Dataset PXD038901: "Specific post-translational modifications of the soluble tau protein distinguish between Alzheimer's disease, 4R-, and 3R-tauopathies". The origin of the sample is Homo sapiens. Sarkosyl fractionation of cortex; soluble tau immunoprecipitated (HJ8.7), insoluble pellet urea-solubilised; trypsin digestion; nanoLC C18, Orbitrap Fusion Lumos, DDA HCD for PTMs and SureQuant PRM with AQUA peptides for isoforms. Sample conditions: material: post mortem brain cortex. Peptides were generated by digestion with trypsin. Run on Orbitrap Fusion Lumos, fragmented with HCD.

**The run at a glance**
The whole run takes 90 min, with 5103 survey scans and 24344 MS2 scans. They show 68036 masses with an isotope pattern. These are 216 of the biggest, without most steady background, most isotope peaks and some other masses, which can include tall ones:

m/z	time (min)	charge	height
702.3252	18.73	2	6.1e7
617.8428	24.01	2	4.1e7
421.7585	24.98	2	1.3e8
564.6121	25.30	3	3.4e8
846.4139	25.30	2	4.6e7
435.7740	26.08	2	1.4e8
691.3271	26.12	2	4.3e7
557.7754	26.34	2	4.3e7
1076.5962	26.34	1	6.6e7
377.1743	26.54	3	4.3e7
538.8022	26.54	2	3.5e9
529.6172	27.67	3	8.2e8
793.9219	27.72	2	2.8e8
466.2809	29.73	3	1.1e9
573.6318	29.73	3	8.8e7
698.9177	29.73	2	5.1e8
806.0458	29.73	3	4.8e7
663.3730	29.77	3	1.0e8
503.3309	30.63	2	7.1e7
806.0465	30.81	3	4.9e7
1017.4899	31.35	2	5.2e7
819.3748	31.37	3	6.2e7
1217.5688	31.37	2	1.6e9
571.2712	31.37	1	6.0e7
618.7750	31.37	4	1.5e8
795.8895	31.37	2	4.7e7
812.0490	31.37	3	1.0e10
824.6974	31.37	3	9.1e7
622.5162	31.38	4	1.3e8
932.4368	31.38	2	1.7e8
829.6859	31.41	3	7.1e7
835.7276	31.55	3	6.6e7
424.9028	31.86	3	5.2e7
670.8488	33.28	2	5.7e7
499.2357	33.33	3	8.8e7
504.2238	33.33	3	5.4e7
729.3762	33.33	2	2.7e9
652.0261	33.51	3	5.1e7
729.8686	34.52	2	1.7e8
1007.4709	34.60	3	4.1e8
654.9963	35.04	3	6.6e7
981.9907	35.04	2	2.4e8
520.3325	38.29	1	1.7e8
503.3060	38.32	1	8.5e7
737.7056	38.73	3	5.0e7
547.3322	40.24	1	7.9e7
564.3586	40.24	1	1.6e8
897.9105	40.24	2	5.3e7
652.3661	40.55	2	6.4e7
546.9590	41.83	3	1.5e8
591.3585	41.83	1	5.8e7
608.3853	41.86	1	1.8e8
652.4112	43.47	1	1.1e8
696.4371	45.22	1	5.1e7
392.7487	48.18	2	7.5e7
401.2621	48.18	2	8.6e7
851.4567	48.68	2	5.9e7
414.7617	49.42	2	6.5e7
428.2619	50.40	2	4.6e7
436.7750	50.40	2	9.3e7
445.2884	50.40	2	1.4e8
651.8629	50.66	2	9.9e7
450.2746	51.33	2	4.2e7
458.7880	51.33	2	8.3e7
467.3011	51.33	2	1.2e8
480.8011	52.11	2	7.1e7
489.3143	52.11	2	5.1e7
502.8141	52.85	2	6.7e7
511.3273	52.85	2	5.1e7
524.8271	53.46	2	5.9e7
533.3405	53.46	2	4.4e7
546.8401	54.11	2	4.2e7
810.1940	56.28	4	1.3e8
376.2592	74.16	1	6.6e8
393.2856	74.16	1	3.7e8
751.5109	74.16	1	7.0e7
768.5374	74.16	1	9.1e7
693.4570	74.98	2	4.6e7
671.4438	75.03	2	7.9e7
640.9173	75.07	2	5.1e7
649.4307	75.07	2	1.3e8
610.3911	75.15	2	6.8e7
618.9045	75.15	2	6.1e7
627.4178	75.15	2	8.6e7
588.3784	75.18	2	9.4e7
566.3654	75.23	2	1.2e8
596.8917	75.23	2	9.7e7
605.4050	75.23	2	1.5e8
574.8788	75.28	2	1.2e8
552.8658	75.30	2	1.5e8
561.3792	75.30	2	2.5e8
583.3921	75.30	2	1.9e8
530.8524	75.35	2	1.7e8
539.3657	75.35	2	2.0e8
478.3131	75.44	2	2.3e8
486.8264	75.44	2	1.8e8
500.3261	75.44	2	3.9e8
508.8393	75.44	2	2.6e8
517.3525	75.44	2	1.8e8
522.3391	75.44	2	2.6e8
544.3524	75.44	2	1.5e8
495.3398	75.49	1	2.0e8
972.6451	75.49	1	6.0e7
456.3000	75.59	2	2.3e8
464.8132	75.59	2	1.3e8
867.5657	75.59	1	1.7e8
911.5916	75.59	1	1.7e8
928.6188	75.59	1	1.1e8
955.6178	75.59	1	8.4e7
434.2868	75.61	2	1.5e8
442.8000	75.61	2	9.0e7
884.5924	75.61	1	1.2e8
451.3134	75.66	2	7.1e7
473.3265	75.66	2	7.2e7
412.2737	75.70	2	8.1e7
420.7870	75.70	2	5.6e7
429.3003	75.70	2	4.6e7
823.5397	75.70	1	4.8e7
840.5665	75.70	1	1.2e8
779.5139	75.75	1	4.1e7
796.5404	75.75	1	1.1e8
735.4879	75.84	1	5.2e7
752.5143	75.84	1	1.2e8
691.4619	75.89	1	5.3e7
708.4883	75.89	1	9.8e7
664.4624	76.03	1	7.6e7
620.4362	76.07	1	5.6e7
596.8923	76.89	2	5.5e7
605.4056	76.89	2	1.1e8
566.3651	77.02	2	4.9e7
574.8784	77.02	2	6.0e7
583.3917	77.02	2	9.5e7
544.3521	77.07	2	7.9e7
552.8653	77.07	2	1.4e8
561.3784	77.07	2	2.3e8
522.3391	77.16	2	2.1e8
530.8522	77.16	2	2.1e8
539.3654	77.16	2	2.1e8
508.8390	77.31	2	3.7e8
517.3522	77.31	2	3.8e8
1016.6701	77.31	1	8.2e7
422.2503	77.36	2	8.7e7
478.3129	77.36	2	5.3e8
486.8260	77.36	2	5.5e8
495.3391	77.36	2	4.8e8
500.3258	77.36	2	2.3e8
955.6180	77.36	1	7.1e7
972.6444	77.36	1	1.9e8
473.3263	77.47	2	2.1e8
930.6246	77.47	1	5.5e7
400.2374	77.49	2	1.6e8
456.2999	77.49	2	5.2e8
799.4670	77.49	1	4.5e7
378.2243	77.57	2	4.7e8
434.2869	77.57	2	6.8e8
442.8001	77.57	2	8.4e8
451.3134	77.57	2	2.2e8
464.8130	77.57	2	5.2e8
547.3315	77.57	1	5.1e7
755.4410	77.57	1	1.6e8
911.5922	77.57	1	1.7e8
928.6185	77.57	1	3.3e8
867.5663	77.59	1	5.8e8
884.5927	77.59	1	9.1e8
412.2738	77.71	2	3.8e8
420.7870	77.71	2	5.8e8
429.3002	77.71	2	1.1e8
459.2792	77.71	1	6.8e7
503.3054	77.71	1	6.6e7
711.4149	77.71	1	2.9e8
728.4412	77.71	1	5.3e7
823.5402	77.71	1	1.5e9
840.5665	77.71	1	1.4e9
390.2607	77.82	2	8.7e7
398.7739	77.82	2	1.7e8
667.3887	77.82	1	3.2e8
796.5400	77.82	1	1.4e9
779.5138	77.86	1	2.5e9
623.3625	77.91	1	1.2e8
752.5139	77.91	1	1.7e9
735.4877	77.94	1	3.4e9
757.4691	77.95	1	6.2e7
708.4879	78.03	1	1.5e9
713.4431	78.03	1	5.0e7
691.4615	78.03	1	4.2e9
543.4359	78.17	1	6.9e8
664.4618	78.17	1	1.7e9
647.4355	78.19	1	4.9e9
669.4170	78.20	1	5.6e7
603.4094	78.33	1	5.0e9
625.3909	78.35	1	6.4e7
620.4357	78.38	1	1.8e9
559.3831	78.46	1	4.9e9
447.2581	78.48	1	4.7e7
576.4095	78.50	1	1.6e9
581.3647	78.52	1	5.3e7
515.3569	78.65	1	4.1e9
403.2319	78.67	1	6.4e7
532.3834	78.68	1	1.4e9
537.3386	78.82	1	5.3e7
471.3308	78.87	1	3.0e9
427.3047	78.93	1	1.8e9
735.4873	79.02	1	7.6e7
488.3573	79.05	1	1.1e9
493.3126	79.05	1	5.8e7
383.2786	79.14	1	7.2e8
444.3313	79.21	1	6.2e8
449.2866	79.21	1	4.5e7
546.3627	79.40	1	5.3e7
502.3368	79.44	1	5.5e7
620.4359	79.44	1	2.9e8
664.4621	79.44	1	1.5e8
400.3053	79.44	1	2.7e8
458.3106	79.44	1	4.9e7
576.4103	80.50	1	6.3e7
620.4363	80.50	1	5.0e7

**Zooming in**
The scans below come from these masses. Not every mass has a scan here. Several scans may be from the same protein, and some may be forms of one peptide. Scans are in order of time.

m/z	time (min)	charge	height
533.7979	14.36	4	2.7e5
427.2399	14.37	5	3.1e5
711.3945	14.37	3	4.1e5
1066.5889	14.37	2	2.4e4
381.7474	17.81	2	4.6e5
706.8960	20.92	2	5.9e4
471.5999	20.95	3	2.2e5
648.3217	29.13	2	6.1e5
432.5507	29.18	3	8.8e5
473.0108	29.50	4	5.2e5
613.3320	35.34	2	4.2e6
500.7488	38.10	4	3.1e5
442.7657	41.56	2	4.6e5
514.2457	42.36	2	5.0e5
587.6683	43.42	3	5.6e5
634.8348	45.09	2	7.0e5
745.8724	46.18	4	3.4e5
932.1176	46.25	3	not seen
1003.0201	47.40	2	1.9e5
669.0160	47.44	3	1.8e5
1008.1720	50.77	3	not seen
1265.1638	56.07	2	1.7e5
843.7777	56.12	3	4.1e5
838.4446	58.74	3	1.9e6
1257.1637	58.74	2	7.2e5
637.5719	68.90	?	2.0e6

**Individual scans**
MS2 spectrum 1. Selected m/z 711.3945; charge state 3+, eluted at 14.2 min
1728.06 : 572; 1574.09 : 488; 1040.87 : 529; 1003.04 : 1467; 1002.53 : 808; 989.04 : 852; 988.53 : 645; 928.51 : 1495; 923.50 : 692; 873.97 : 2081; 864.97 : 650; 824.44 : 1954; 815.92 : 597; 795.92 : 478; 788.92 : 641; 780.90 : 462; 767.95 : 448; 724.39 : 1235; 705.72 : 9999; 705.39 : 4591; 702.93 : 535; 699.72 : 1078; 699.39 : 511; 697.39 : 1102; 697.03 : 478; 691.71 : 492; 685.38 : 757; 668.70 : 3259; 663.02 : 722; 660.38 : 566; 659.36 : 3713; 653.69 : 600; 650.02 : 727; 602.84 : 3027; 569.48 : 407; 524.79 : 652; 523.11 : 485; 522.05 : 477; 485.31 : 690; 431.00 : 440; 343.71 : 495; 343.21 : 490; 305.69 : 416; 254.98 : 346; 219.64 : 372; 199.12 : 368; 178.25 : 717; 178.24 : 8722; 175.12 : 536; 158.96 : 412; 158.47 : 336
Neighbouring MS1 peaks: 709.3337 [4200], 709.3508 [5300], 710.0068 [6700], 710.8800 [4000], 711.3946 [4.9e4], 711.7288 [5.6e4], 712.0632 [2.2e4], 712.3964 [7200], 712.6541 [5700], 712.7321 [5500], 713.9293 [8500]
Potential peptides:
#1 KGTVVAEKDRPHEGTRPVR | 0.99
Ions assigned: 175.12 y1, 305.69 y5-H2O(2+), 343.21 y6(2+), 485.31 b5, 524.79 y9(2+), 602.84 y10(2+), 668.70 y18(3+), 685.38 b7, 705.39 precursor-H2O(3+), 705.72 precursor-NH3(3+), 788.92 y13(2+), 815.92 y14-NH3(2+), 824.44 y14(2+), 864.97 y15-H2O(2+), 873.97 y15(2+), 923.50 y16(2+), 928.51 b9, 1002.53 y18(2+), 1003.04 y18(2+) 13C

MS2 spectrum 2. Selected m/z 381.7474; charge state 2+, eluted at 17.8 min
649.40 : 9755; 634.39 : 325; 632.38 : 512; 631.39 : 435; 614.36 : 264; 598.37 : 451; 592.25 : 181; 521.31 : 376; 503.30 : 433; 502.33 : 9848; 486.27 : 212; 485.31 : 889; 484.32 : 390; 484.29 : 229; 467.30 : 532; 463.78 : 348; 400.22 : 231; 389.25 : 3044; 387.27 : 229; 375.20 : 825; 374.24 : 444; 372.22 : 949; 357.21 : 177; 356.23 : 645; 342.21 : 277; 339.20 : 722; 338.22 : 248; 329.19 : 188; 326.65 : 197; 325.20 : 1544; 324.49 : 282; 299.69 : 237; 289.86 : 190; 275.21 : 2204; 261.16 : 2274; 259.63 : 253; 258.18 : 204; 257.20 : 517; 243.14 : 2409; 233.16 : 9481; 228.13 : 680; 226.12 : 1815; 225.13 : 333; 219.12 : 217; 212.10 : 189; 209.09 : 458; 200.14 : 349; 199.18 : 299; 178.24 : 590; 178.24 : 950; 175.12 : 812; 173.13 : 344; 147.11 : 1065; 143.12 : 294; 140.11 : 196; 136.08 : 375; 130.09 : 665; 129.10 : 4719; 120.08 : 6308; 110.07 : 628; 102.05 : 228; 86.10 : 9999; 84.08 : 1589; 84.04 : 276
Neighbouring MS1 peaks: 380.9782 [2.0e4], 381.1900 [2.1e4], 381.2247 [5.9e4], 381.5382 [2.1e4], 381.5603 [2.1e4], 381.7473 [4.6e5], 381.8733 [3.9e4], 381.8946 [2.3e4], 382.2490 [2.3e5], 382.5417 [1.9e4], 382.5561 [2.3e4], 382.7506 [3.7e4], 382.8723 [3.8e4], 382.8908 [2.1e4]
Potential peptides: no confident match

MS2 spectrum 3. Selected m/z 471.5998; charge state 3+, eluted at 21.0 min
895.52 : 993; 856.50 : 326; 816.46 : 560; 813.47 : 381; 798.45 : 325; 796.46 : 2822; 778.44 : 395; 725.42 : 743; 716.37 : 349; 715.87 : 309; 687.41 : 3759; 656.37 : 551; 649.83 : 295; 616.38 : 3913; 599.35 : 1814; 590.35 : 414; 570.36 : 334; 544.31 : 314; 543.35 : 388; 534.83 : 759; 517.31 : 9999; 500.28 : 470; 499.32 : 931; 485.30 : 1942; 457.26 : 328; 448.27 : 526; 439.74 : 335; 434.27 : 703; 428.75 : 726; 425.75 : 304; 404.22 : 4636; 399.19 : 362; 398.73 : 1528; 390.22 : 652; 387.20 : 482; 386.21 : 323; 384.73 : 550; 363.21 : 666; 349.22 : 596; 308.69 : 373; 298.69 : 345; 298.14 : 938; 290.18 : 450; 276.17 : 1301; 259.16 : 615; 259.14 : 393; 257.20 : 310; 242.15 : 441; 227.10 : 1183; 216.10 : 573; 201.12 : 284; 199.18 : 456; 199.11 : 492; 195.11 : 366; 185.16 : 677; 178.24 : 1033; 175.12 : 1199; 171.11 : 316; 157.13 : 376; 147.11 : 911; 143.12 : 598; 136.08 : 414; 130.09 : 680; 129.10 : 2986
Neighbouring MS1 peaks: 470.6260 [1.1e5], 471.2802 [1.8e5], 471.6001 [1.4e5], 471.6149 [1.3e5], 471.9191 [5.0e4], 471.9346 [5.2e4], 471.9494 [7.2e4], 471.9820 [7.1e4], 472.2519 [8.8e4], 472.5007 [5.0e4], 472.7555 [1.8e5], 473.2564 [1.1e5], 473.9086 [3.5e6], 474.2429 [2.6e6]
Potential peptides:
#1 TNEVIGRVPQATK | 0.90
Ions assigned: 129.10 y1-H2O, 130.09 y1-NH3, 147.11 y1, 216.10 b2, 428.75 y8(2+), 485.30 y9(2+), 534.83 y10(2+), 544.31 y5, 590.35 y11-H2O(2+), 599.35 y11(2+), 656.37 y12(2+), 856.50 y8

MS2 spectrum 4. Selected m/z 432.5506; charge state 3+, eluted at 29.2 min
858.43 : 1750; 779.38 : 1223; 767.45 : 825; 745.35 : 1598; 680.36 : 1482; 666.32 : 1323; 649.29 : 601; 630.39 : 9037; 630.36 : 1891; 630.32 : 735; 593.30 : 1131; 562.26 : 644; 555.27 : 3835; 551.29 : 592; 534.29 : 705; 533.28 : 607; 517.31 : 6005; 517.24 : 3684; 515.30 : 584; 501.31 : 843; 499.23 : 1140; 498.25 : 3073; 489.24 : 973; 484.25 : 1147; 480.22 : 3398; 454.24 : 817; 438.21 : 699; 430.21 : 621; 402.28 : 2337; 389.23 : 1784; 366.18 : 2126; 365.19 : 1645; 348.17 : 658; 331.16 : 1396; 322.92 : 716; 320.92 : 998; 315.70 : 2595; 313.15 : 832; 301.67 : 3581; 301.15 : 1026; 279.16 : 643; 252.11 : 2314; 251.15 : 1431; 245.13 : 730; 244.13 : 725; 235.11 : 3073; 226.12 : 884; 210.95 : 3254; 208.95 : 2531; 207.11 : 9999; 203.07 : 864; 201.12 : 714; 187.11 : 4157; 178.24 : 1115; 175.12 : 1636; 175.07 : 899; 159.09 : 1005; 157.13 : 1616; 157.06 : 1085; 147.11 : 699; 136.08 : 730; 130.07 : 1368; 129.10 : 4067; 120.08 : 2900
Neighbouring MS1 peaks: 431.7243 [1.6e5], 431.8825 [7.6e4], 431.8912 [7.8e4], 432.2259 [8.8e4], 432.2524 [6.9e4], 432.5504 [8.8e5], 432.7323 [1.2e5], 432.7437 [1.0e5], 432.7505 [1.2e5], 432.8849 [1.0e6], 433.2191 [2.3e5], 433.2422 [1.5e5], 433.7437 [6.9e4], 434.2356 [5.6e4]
Potential peptides:
#1 SDKWIDIHNPA | 0.99
Ions assigned: 159.09 immonium W, 175.07 a2, 187.11 y2, 203.07 b2, 301.15 y3, 313.15 b3-H2O, 331.16 b3, 365.19 IHN internal, 366.18 DIH internal, 430.21 DKW internal, 438.21 y4, 480.22 DIHN internal, 489.24 b8-H2O(2+), 498.25 b8(2+), 499.23 b4-H2O, 517.24 b4, 551.29 y5, 555.27 b9(2+), 630.32 b5, 649.29 y6-NH3, 666.32 y6, 745.35 b6, 858.43 b7

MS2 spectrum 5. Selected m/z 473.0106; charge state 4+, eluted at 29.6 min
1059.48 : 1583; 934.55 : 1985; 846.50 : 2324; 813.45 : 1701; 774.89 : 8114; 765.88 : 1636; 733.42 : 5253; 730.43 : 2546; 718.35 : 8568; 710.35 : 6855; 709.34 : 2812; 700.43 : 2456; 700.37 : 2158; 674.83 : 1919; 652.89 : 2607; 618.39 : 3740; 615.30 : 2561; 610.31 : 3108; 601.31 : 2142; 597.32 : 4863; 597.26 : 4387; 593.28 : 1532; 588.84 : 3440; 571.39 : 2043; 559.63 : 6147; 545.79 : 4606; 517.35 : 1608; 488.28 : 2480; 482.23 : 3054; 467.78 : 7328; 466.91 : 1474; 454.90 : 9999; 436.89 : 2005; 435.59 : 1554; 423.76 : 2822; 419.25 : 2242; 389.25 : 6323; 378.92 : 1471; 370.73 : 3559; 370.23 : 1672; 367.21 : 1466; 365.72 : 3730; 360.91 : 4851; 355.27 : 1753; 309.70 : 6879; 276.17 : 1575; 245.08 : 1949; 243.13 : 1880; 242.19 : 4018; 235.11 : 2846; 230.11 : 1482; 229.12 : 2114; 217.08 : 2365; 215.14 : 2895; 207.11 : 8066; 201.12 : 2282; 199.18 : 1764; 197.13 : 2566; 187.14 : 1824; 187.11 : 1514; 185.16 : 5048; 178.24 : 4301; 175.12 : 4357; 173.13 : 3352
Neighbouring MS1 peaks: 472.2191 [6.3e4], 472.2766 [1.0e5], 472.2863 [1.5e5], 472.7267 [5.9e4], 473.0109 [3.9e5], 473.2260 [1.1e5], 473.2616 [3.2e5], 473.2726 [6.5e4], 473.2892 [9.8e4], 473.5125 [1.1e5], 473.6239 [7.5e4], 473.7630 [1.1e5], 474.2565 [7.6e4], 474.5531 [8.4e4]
Potential peptides:
#1 VLKISEEDELDTKLTR | 0.99
Ions assigned: 173.13 IS-CO internal, 175.12 y1, 185.16 a2, 187.14 LT-CO internal, 197.13 LT-H2O internal, 201.12 IS internal, 215.14 LT internal, 217.08 SE internal, 229.12 LD internal, 242.19 LK internal, 243.13 EL internal, 245.08 ED internal, 276.17 y2, 309.70 y5(2+), 355.27 LKI internal, 367.21 y6(2+), 389.25 y3, 423.76 y7(2+), 488.28 y8(2+), 517.35 y4, 545.79 y9(2+), 559.63 y14(3+), 597.32 y15(3+), 601.31 y10-H2O(2+), 610.31 y10(2+), 618.39 y5, 674.83 y11(2+), 709.34 y12-H2O(2+), 718.35 y12(2+), 733.42 y6, 765.88 y13-H2O(2+), 774.89 y13(2+), 846.50 y7

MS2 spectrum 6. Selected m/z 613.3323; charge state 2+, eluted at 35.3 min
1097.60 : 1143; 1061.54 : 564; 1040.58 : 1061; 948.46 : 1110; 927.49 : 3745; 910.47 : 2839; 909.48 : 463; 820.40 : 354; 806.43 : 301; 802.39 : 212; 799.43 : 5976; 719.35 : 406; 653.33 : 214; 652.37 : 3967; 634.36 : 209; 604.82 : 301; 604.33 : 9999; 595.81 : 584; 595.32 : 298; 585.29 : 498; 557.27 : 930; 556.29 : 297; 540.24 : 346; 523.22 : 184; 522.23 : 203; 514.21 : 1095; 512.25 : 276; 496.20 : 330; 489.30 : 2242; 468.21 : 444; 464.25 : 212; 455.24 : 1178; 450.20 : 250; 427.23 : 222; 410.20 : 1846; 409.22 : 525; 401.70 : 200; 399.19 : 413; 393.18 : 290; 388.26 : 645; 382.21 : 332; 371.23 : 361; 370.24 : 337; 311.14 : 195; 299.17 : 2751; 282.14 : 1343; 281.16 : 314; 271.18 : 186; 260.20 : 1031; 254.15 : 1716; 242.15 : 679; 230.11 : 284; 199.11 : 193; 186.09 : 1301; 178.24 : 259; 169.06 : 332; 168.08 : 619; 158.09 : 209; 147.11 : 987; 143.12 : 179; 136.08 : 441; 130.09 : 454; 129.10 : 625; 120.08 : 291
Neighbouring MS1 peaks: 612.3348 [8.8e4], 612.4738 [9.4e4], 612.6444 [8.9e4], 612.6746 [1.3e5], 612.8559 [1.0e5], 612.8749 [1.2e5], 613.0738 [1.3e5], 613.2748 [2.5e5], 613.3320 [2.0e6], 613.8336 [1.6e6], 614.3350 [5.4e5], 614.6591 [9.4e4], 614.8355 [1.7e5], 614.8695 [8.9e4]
Potential peptides:
#1 QGIQFYTQLK | 0.99
Ions assigned: 120.08 immonium F, 129.10 y1-H2O, 130.09 y1-NH3, 136.08 immonium Y, 147.11 y1, 158.09 a2, 168.08 b2-H2O, 169.06 b2-NH3, 186.09 b2, 230.11 TQ internal, 242.15 IQ internal, 260.20 y2, 271.18 a3, 281.16 b3-H2O, 282.14 b3-NH3, 299.17 b3, 311.14 FY internal, 370.24 y3-H2O, 371.23 y3-NH3, 388.26 y3, 393.18 YTQ internal, 409.22 b4-H2O, 410.20 b4-NH3, 427.23 b4, 455.24 y7-H2O(2+), 464.25 y7(2+), 489.30 y4, 540.24 QFYT internal, 556.29 b5-H2O, 557.27 b5-NH3, 604.33 precursor-H2O(2+), 604.82 precursor-NH3(2+), 634.36 y5-H2O, 652.37 y5, 719.35 b6-H2O, 799.43 y6, 820.40 b7-H2O, 909.48 y7-H2O, 910.47 y7-NH3, 927.49 y7, 948.46 b8-H2O, 1040.58 y8, 1061.54 b9-H2O, 1097.60 y9

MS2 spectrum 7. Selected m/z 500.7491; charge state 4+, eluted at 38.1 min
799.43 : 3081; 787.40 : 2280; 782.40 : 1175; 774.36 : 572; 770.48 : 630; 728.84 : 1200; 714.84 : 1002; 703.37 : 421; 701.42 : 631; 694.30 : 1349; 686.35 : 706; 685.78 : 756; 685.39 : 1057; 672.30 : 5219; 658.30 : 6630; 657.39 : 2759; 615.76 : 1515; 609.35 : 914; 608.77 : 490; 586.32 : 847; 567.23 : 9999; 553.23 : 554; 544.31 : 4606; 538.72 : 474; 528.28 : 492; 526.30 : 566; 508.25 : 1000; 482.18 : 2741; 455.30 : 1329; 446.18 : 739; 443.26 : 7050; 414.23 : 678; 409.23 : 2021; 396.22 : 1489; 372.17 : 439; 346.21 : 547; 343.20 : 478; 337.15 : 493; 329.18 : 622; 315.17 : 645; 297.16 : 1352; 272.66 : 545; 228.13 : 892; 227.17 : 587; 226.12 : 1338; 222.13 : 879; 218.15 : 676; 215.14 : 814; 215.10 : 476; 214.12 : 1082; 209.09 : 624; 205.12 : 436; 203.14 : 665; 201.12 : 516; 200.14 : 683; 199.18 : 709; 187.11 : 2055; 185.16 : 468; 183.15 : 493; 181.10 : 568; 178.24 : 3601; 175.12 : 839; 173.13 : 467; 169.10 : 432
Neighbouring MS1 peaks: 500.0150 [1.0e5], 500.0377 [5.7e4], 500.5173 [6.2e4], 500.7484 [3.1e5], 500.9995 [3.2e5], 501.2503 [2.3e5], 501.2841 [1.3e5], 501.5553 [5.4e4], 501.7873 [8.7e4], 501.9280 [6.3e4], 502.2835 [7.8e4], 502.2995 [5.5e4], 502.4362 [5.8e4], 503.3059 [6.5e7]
Potential peptides:
#1 VNAGDQPGADLGPLITPQAK with a calcium ion in place of two protons (+37.947 Da); the site is not settled | 0.40
Ions assigned: 200.14 y2-H2O, 201.12 y2-NH3, 214.12 b2, 218.15 y2, 222.13 y4(2+), 226.12 PGA internal, 272.66 y5(2+), 297.16 PQA internal, 329.18 y3-NH3, 346.21 y3, 443.26 y4, 526.30 y5-H2O, 544.31 y5, 657.39 y6, 770.48 y7

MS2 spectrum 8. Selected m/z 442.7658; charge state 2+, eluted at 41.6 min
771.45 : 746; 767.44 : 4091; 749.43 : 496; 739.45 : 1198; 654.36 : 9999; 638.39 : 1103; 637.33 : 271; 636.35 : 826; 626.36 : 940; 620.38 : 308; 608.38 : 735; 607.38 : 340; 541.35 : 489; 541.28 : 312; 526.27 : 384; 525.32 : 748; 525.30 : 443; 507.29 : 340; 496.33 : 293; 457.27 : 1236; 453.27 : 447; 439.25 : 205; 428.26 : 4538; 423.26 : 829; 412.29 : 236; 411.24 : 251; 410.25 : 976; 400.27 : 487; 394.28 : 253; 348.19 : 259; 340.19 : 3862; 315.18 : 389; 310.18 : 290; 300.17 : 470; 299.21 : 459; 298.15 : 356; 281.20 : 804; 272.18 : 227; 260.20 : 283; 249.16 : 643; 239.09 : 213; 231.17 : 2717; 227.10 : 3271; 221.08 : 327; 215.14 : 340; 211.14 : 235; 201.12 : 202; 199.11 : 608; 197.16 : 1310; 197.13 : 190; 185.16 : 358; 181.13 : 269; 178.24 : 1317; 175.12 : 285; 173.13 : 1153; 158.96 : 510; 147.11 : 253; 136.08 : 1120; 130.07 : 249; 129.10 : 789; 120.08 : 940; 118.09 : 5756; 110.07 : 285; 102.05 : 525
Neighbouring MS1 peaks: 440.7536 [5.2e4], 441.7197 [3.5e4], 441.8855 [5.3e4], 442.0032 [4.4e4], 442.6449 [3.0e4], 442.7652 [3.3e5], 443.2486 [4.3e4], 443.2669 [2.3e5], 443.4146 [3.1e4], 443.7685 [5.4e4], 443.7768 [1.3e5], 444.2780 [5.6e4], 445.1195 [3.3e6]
Potential peptides:
#1 KWLPELV | 0.98
Ions assigned: 102.05 immonium E, 118.09 y1, 199.11 PE-CO internal, 211.14 LP internal, 227.10 PE internal, 231.17 y2, 272.18 WL-CO internal, 298.15 b2-NH3, 300.17 WL internal, 315.18 b2, 340.19 LPE internal, 400.27 a3, 410.25 b3-H2O, 411.24 b3-NH3, 428.26 b3, 439.25 y4-H2O, 453.27 LPEL internal, 457.27 y4, 525.32 b4, 526.27 WLPE internal, 626.36 a5, 636.35 b5-H2O, 637.33 b5-NH3, 654.36 b5, 739.45 a6, 749.43 b6-H2O, 767.44 b6

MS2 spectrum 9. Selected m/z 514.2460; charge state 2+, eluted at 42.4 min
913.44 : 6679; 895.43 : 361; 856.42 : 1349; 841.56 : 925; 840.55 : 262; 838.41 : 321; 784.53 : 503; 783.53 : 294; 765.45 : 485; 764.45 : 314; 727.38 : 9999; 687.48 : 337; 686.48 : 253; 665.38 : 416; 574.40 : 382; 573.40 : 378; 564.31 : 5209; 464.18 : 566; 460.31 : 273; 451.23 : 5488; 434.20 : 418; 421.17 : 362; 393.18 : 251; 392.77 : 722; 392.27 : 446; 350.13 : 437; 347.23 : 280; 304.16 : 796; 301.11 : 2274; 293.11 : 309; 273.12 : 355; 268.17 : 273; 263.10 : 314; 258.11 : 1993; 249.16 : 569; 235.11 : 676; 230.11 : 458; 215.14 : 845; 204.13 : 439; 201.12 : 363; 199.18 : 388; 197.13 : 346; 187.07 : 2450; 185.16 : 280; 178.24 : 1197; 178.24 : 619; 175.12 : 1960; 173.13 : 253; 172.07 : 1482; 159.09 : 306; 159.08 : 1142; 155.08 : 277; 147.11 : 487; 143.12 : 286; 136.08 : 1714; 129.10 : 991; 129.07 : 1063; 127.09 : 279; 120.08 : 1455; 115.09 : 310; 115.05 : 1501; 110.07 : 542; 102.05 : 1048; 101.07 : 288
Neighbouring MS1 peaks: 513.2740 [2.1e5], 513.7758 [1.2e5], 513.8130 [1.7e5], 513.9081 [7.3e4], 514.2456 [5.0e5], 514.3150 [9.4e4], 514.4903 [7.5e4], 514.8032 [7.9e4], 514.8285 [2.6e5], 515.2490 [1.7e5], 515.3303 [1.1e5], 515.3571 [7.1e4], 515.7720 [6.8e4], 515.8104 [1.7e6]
Potential peptides:
#1 [+43.0058]-AGEYIFER | 0.85
Ions assigned: 102.05 immonium E, 115.05 b1, 120.08 immonium F, 136.08 immonium Y, 159.08 GE-CO internal, 172.07 b2, 175.12 y1, 187.07 GE internal, 273.12 a3, 293.11 EY internal, 301.11 b3, 304.16 y2, 350.13 GEY internal, 434.20 y3-NH3, 451.23 y3, 464.18 b4, 564.31 y4, 727.38 y5, 838.41 y6-H2O, 856.42 y6, 895.43 y7-H2O, 913.44 y7

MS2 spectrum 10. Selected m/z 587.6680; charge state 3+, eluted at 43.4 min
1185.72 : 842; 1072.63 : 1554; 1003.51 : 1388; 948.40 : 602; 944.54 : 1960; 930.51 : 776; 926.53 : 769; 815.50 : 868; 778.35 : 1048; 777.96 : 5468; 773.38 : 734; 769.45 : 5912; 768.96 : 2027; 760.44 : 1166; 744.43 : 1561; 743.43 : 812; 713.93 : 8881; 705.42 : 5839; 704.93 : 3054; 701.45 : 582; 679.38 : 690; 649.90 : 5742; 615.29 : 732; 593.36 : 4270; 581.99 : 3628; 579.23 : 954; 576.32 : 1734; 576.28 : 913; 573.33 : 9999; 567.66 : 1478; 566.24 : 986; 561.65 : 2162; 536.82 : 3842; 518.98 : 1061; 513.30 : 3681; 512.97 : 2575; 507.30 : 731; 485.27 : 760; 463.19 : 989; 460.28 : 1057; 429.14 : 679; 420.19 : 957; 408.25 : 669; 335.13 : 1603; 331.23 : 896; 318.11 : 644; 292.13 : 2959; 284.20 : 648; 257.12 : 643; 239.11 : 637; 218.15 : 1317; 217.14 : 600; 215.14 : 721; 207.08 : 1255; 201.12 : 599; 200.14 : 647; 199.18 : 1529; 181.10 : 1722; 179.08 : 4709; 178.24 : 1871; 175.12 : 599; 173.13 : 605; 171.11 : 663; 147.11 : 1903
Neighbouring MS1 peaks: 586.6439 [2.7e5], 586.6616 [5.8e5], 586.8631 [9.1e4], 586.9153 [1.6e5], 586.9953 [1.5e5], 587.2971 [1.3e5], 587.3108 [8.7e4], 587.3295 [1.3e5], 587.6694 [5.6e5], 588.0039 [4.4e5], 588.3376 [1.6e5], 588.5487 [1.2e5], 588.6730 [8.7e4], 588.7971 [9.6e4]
Potential peptides:
#1 [+43.0058]-YQQLIKENLKEIAK | 0.75
Ions assigned: 147.11 y1, 179.08 a1, 200.14 y2-H2O, 201.12 y2-NH3, 207.08 b1, 218.15 y2, 257.12 QQ internal, 318.11 b2-NH3, 331.23 y3, 335.13 b2, 408.25 y7(2+), 460.28 y4, 463.19 b3, 485.27 IKEN internal, 518.98 y13(3+), 536.82 y9(2+), 576.28 b4, 581.99 precursor-NH3(3+), 593.36 y10(2+), 649.90 y11(2+), 701.45 y6, 704.93 y12-H2O(2+), 705.42 y12-NH3(2+), 713.93 y12(2+), 768.96 y13-H2O(2+), 769.45 y13-NH3(2+), 777.96 y13(2+), 815.50 y7, 926.53 y8-H2O, 944.54 y8, 1072.63 y9, 1185.72 y10

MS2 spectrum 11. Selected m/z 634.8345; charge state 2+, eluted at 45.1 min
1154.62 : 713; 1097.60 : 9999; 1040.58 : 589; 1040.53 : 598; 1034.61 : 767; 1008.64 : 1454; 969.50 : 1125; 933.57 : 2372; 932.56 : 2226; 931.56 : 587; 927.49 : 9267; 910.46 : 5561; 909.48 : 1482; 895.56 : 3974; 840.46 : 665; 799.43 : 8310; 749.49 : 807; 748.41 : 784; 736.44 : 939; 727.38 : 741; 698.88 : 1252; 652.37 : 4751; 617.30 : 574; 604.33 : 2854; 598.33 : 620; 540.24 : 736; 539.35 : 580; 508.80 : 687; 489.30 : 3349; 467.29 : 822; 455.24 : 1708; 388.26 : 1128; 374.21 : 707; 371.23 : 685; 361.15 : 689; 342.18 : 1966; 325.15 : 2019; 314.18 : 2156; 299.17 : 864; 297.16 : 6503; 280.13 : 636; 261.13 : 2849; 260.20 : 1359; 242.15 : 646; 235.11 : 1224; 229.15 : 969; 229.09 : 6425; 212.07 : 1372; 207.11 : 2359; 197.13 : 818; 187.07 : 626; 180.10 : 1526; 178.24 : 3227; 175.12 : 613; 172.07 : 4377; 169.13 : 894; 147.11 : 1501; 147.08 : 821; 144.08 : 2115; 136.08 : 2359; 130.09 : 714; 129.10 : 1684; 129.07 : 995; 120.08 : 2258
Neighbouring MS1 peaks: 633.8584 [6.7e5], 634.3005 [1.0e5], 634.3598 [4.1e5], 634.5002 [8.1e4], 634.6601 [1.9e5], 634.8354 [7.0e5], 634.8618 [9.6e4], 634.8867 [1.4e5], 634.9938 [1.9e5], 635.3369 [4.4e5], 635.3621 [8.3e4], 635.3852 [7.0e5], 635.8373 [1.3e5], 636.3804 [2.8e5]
Relative to scan 6, this peptide measures about 43.00 Da heavier. Shared peaks include that scan's y2, y3, y4, y5, y6, y7, y8 and y9. Moved by the same mass: scan 6's b2 to 229.09, b3 to 342.18.
Potential peptides:
#1 [+43.0058]-QGIQFYTQLK | 0.85
Ions assigned: 120.08 immonium F, 129.10 y1-H2O, 130.09 y1-NH3, 136.08 immonium Y, 144.08 a1, 147.11 y1, 172.07 b1, 212.07 b2-NH3, 229.09 b2, 242.15 IQ internal, 260.20 y2, 299.17 GIQ internal, 314.18 a3, 325.15 b3-NH3, 342.18 b3, 371.23 y3-NH3, 388.26 y3, 455.24 y7-H2O(2+), 489.30 y4, 540.24 QFYT internal, 617.30 b5, 652.37 y5, 799.43 y6, 909.48 y7-H2O, 910.46 y7-NH3, 927.49 y7, 1040.58 y8, 1097.60 y9

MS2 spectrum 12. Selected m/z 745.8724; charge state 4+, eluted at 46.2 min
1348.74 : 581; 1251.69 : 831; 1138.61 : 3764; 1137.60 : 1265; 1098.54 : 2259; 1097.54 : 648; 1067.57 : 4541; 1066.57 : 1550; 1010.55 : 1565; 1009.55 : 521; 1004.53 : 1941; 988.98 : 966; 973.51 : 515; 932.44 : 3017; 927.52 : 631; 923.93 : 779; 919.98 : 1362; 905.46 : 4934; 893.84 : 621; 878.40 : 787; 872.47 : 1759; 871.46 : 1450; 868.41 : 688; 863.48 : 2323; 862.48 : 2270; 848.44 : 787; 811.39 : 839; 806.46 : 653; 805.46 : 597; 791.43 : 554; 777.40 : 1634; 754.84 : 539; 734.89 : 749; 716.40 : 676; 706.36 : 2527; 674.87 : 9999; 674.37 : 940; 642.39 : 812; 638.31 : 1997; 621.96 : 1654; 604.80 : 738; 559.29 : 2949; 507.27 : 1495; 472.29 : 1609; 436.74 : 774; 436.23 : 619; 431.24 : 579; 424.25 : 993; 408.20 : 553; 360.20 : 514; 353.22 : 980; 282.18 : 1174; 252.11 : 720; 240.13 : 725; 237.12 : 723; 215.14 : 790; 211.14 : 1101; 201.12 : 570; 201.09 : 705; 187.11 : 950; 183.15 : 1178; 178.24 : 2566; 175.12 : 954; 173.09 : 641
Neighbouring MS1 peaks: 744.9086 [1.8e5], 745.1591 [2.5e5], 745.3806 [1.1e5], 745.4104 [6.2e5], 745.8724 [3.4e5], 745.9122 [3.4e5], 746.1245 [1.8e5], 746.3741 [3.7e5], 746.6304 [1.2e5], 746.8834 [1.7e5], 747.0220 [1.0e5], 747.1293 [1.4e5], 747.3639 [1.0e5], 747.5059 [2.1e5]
Potential peptides:
#1 NHGVVMPDANKEN[+0.9840]TLNQLVGAAFGAAGQR | 0.75
#2 NHGVVMPDAN[+0.9840]KENTLNQLVGAAFGAAGQR | 0.20
The site of the modification is ambiguous.
Ions assigned, assuming the first: 175.12 y1, 252.11 b2, 360.20 y3, 408.20 b4, 431.24 y4, 507.27 b5, 559.29 y6, 621.96 b17(3+), 638.31 b6, 706.36 y7, 754.84 b14(2+), 777.40 y8, 811.39 b15(2+), 848.44 y9, 868.41 b16(2+), 905.46 y10, 923.93 b17-NH3(2+), 932.44 b17(2+), 973.51 y19(2+), 988.98 b18(2+), 1004.53 y11

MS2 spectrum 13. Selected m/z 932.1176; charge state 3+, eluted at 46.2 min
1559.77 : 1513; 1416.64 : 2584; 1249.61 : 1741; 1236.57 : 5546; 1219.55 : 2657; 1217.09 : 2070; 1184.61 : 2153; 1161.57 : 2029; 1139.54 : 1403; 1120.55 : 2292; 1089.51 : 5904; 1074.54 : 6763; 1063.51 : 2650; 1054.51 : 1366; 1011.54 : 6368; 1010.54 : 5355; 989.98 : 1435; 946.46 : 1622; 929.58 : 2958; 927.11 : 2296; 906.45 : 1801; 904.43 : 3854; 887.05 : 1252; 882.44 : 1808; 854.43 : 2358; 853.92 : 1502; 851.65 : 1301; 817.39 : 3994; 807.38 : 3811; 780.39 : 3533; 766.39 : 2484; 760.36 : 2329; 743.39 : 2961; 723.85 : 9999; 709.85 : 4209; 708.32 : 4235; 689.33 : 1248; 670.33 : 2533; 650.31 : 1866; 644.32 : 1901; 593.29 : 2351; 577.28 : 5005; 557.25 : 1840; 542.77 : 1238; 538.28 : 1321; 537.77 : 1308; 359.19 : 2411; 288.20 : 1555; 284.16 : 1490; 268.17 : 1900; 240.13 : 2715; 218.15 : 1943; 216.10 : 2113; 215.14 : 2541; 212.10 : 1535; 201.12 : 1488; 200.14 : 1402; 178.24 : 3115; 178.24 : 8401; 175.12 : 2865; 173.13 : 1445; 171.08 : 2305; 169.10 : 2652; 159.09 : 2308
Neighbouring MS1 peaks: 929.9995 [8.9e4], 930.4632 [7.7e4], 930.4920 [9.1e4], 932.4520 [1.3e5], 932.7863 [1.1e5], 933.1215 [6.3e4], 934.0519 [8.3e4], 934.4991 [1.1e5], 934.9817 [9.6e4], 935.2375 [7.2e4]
Potential peptides:
#1 [+43.0058]-TITSQWKEEDATLSSPAVVMPTM[+15.9949]GR | 0.25
#2 [+43.0058]-TITSQWKEEDATLSSPAVVMP[+15.9949]TMGR | 0.10
The site of the modification is ambiguous.
Ions assigned, assuming the first: 159.09 immonium W, 175.12 y1, 240.13 b2-H2O, 268.17 PAV internal, 359.19 b3, 537.77 y10(2+), 538.28 y10(2+) 13C, 577.28 y5, 644.32 y6-CH4SO, 708.32 y6, 743.39 y7-CH4SO, 760.36 b6, 807.38 y7, 817.39 b14(2+), 906.45 y8, 1010.54 y10-CH4SO, 1011.54 y10-CH4SO 13C, 1074.54 y10, 1161.57 y11, 1184.61 y12-CH4SO

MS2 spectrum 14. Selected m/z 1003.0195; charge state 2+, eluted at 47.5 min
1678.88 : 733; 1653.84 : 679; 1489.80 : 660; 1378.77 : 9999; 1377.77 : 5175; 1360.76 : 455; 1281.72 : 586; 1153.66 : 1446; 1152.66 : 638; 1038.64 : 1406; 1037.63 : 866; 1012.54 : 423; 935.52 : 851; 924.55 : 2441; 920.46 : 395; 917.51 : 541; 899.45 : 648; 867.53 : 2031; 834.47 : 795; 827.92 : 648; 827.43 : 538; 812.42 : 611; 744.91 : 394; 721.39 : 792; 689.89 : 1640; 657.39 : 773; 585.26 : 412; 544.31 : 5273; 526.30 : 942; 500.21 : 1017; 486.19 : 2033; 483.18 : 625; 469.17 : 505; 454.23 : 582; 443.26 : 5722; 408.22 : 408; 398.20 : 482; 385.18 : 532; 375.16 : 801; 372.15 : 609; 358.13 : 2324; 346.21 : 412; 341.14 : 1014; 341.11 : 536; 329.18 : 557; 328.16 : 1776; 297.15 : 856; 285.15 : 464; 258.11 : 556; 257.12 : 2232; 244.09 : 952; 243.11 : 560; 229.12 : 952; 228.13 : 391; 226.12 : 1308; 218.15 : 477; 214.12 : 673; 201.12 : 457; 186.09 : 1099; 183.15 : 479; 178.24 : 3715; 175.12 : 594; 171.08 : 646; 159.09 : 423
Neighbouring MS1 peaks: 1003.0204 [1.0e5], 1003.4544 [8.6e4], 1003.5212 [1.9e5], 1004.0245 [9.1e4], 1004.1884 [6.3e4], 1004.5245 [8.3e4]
Potential peptides:
#1 [+43.0058]-VNAGDQPGADLGPLITPQAK | 0.85
Ions assigned: 186.09 NA internal, 201.12 y2-NH3, 218.15 y2, 226.12 QP internal, 229.12 DL internal, 243.11 NAG internal, 244.09 DQ internal, 257.12 b2, 297.15 PQA internal, 328.16 b3, 329.18 y3-NH3, 341.14 DQP internal, 346.21 y3, 358.13 NAGD internal, 372.15 AGDQ internal, 385.18 b4, 398.20 TPQA internal, 443.26 y4, 454.23 PGADL internal, 483.18 b5-NH3, 500.21 b5, 526.30 y5-H2O, 544.31 y5, 657.39 y6, 867.53 y8, 924.55 y9, 1037.63 y10, 1152.66 y11, 1377.77 y14

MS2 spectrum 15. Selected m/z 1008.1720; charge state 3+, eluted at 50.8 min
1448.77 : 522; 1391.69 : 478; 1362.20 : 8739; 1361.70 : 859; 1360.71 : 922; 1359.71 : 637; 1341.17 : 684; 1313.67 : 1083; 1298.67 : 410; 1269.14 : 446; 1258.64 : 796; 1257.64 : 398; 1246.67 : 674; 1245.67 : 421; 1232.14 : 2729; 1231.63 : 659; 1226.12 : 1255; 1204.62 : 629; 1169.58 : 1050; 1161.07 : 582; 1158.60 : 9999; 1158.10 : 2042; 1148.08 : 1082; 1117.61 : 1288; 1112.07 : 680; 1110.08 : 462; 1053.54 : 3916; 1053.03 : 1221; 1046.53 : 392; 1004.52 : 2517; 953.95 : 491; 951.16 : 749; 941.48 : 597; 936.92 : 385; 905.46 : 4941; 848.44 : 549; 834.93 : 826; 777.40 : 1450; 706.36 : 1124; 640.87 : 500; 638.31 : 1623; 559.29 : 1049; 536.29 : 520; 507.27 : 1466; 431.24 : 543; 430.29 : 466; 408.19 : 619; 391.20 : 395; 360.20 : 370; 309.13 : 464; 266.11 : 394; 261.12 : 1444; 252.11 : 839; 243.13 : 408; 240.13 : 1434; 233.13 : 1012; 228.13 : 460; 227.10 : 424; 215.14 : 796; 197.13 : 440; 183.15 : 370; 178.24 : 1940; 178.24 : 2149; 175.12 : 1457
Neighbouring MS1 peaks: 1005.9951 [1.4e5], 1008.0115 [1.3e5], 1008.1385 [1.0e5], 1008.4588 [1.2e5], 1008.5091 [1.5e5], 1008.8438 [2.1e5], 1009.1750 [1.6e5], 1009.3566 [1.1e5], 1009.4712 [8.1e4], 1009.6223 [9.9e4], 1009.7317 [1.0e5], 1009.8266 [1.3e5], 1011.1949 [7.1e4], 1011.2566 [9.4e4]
Potential peptides:
#1 NHGVVMPDANK[+43.0058]ENTLNQLVGAAFGAAGQR | 0.85
Ions assigned: 175.12 y1, 228.13 VGA internal, 252.11 b2, 309.13 b3, 360.20 y3, 431.24 y4, 507.27 b5, 559.29 y6, 638.31 b6, 706.36 y7, 777.40 y8, 848.44 y9, 905.46 y10, 1004.52 y11, 1117.61 y12, 1245.67 y13, 1359.71 y14, 1360.71 y14 13C

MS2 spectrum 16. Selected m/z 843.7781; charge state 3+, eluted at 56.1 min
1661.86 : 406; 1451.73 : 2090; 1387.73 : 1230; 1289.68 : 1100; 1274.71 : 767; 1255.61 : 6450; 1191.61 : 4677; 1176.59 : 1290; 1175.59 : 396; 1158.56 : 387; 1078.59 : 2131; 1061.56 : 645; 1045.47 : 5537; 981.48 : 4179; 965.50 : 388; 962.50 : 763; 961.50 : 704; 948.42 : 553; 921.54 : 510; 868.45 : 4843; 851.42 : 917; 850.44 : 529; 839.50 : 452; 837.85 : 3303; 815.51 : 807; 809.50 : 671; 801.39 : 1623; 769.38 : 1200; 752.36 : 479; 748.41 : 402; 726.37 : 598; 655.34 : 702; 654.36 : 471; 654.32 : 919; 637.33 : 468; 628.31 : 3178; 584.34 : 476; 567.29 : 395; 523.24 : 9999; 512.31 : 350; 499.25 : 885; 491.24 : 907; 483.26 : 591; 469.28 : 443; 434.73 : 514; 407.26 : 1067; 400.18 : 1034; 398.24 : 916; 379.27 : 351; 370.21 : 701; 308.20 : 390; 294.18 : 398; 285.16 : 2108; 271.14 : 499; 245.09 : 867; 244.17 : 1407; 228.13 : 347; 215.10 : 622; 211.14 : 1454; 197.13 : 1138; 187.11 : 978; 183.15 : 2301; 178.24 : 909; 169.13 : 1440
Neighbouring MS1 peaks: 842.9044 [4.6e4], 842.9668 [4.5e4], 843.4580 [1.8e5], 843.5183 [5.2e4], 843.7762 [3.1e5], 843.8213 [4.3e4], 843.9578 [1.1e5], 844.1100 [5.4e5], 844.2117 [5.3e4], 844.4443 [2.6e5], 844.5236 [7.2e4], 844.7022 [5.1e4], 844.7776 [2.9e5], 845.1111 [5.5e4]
Potential peptides:
#1 DVGQVGVNVPIPVPLPM[+15.9949]FSFTGSR | 0.98
Ions assigned: 169.13 VP-CO internal, 183.15 PI-CO internal, 187.11 a2, 197.13 VP internal, 211.14 PI internal, 215.10 b2, 228.13 QV internal, 245.09 PM[+15.9949] internal, 271.14 GVN internal, 285.16 VGQ internal, 294.18 PVP internal, 308.20 PIP internal, 370.21 VGVN internal, 400.18 b4, 407.26 VPIP internal, 491.24 y9-CH4SO(2+), 499.25 b5, 523.24 y9(2+), 567.29 y5, 628.31 y11(2+), 637.33 b7-H2O, 654.32 y6, 655.34 b7, 726.37 y13(2+), 752.36 b8-NH3, 769.38 b8, 801.39 y7, 850.44 b9-H2O, 851.42 b9-NH3, 868.45 b9, 948.42 y8, 965.50 b10, 981.48 y9-CH4SO, 1045.47 y9, 1061.56 b11-NH3, 1078.59 b11, 1158.56 y10, 1191.61 y11-CH4SO, 1255.61 y11, 1274.71 b13, 1387.73 y13-CH4SO, 1451.73 y13, 1661.86 y15

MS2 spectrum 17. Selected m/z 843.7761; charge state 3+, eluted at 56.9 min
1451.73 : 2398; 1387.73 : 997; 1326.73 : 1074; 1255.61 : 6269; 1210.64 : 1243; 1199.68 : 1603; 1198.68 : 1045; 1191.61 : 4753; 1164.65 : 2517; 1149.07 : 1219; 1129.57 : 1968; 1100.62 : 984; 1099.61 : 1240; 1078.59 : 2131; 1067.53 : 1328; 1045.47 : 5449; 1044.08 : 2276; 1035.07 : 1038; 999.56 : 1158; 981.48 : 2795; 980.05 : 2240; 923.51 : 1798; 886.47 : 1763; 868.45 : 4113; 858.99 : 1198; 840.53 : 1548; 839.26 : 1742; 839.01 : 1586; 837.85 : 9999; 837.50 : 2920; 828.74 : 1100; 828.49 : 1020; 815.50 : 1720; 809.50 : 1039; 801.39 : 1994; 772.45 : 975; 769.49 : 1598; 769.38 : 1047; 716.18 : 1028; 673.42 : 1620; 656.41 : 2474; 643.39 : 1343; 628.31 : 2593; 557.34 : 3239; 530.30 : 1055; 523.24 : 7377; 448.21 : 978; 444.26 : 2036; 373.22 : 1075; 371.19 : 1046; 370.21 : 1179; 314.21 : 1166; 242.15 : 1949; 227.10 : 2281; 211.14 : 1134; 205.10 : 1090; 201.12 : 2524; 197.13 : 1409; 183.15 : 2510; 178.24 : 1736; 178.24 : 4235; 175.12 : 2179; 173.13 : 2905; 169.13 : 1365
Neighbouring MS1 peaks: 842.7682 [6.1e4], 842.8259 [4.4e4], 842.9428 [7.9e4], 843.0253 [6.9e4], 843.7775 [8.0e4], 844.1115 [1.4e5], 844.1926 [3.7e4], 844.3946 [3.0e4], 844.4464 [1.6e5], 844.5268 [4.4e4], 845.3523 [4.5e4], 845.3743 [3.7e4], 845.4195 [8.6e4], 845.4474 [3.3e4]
Same precursor as scan 16. Shared peaks include that scan's b9, b11, y7, y9, y9(2+), y11, y11(2+) and y13.
Potential peptides:
#1 DVGQVGVNVPIPVPLPM[+15.9949]FSFTGSR | 0.75
#2 DVGQVGVNVPIPVPLP[+15.9949]MFSFTGSR | 0.15
The site of the modification is ambiguous.
Ions assigned, assuming the first: 175.12 y1, 370.21 VGVN internal, 523.24 y9(2+), 628.31 y11(2+), 769.38 b8, 801.39 y7, 868.45 b9, 981.48 y9-CH4SO, 1045.47 y9, 1078.59 b11, 1191.61 y11-CH4SO, 1255.61 y11, 1387.73 y13-CH4SO, 1451.73 y13

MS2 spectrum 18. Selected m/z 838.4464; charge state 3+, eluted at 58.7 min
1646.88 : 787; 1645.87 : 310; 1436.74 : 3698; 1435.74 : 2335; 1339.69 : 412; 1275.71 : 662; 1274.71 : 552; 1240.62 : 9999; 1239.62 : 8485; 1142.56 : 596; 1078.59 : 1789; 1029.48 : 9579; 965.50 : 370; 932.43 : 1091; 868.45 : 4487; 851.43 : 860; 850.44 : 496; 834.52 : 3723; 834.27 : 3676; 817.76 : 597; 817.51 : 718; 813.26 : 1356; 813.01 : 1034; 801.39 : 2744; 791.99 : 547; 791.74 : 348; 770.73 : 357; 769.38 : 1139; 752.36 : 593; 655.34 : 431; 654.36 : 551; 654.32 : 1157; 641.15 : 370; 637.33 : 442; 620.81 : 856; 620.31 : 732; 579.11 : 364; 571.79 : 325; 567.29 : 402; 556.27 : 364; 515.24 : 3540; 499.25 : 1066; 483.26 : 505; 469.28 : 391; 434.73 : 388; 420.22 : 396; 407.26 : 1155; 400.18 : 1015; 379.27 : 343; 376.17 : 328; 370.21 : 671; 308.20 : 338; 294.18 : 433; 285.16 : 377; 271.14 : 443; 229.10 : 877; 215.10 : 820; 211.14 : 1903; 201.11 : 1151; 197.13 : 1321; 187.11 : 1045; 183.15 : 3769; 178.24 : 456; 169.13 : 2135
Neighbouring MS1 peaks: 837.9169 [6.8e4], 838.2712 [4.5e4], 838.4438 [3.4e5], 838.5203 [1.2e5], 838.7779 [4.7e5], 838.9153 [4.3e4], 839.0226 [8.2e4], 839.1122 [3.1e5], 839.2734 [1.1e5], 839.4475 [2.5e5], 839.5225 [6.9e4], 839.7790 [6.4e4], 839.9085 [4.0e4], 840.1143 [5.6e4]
Against scan 16, this peptide measures about 16.00 Da lighter. Recurring here: scan 16's b8, b9, b10, b11, b13, y5, y6 and y7. Shifted by that mass, divided by the ion's charge: scan 16's y8 to 932.43, y9 to 1029.48, y9(2+) to 515.24, y10 to 1142.56, y11 to 1239.62.
Potential peptides:
#1 DVGQVGVNVPIPVPLPMFSFTGSR | 0.99
Ions assigned: 169.13 VP-CO internal, 183.15 PI-CO internal, 187.11 a2, 197.13 VP internal, 201.11 PM-CO internal, 211.14 PI internal, 215.10 b2, 229.10 PM internal, 271.14 GVN internal, 285.16 VGQ internal, 294.18 PVP internal, 308.20 PIP internal, 370.21 VGVN internal, 376.17 PMF internal, 400.18 b4, 407.26 VPIP internal, 420.22 y4, 499.25 b5, 515.24 y9(2+), 556.27 b6, 567.29 y5, 571.79 y10(2+), 620.31 y11(2+), 620.81 y11(2+) 13C, 637.33 b7-H2O, 654.32 y6, 655.34 b7, 752.36 b8-NH3, 769.38 b8, 801.39 y7, 850.44 b9-H2O, 851.43 b9-NH3, 868.45 b9, 932.43 y8, 965.50 b10, 1029.48 y9, 1078.59 b11, 1142.56 y10, 1239.62 y11, 1240.62 y11 13C, 1274.71 b13, 1275.71 b13 13C, 1435.74 y13, 1436.74 y13 13C, 1645.87 y15

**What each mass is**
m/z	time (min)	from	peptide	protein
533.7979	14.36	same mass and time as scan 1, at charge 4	KGTVVAEKDRPHEGTRPVR	CORO1A
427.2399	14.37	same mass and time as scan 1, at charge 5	KGTVVAEKDRPHEGTRPVR	CORO1A
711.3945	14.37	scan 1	KGTVVAEKDRPHEGTRPVR	CORO1A
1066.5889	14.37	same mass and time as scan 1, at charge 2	KGTVVAEKDRPHEGTRPVR	CORO1A
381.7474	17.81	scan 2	unknown	-
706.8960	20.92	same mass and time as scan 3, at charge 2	TNEVIGRVPQATK	ALDH6A1
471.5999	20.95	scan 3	TNEVIGRVPQATK	ALDH6A1
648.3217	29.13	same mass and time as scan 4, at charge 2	SDKWIDIHNPA	ALDH6A1
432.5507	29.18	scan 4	SDKWIDIHNPA	ALDH6A1
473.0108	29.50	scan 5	VLKISEEDELDTKLTR	PEA15
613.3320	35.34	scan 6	QGIQFYTQLK	ALDH6A1
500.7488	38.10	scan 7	VNAGDQPGADLGPLITPQAK, carrying a calcium ion in place of two protons (+37.947 Da) at an undetermined site (only a guess)	ALDH6A1, if the peptide is right
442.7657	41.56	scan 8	KWLPELV	ALDH6A1
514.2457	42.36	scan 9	[+43.0058]-AGEYIFER	ALDH6A1
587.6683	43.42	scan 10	[+43.0058]-YQQLIKENLKEIAK (uncertain)	ALDH6A1, if the peptide is right
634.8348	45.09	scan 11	[+43.0058]-QGIQFYTQLK	ALDH6A1
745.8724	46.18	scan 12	NHGVVMPDANKEN[+0.9840]TLNQLVGAAFGAAGQR (site uncertain)	ALDH6A1
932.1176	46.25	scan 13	[+43.0058]-TITSQWKEEDATLSSPAVVMPTM[+15.9949]GR (only a guess)	ALDH6A1, if the peptide is right
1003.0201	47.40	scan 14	[+43.0058]-VNAGDQPGADLGPLITPQAK	ALDH6A1
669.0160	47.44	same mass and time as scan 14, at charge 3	[+43.0058]-VNAGDQPGADLGPLITPQAK	ALDH6A1
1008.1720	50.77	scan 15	NHGVVMPDANK[+43.0058]ENTLNQLVGAAFGAAGQR	ALDH6A1
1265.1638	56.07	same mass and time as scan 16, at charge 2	DVGQVGVNVPIPVPLPM[+15.9949]FSFTGSR	ALDH6A1
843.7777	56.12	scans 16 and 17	DVGQVGVNVPIPVPLPM[+15.9949]FSFTGSR	ALDH6A1
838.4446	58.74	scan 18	DVGQVGVNVPIPVPLPMFSFTGSR	ALDH6A1
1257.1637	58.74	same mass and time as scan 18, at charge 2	DVGQVGVNVPIPVPLPMFSFTGSR	ALDH6A1
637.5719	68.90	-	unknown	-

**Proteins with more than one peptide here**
- Scans 3, 4, 6, 8, 9, 11, 12, 14, 15, 16, 17 and 18: 8 peptides of Methylmalonate-semialdehyde/malonate-semialdehyde dehydrogenase [acylating], mitochondrial (ALDH6A1, Q02252). These scans cover residues 53-76, 265-272, 288-316, 331-337, 345-364, 465-488 and 501-510 of its 535 residues. Scans 7, 10 and 13 may belong here too.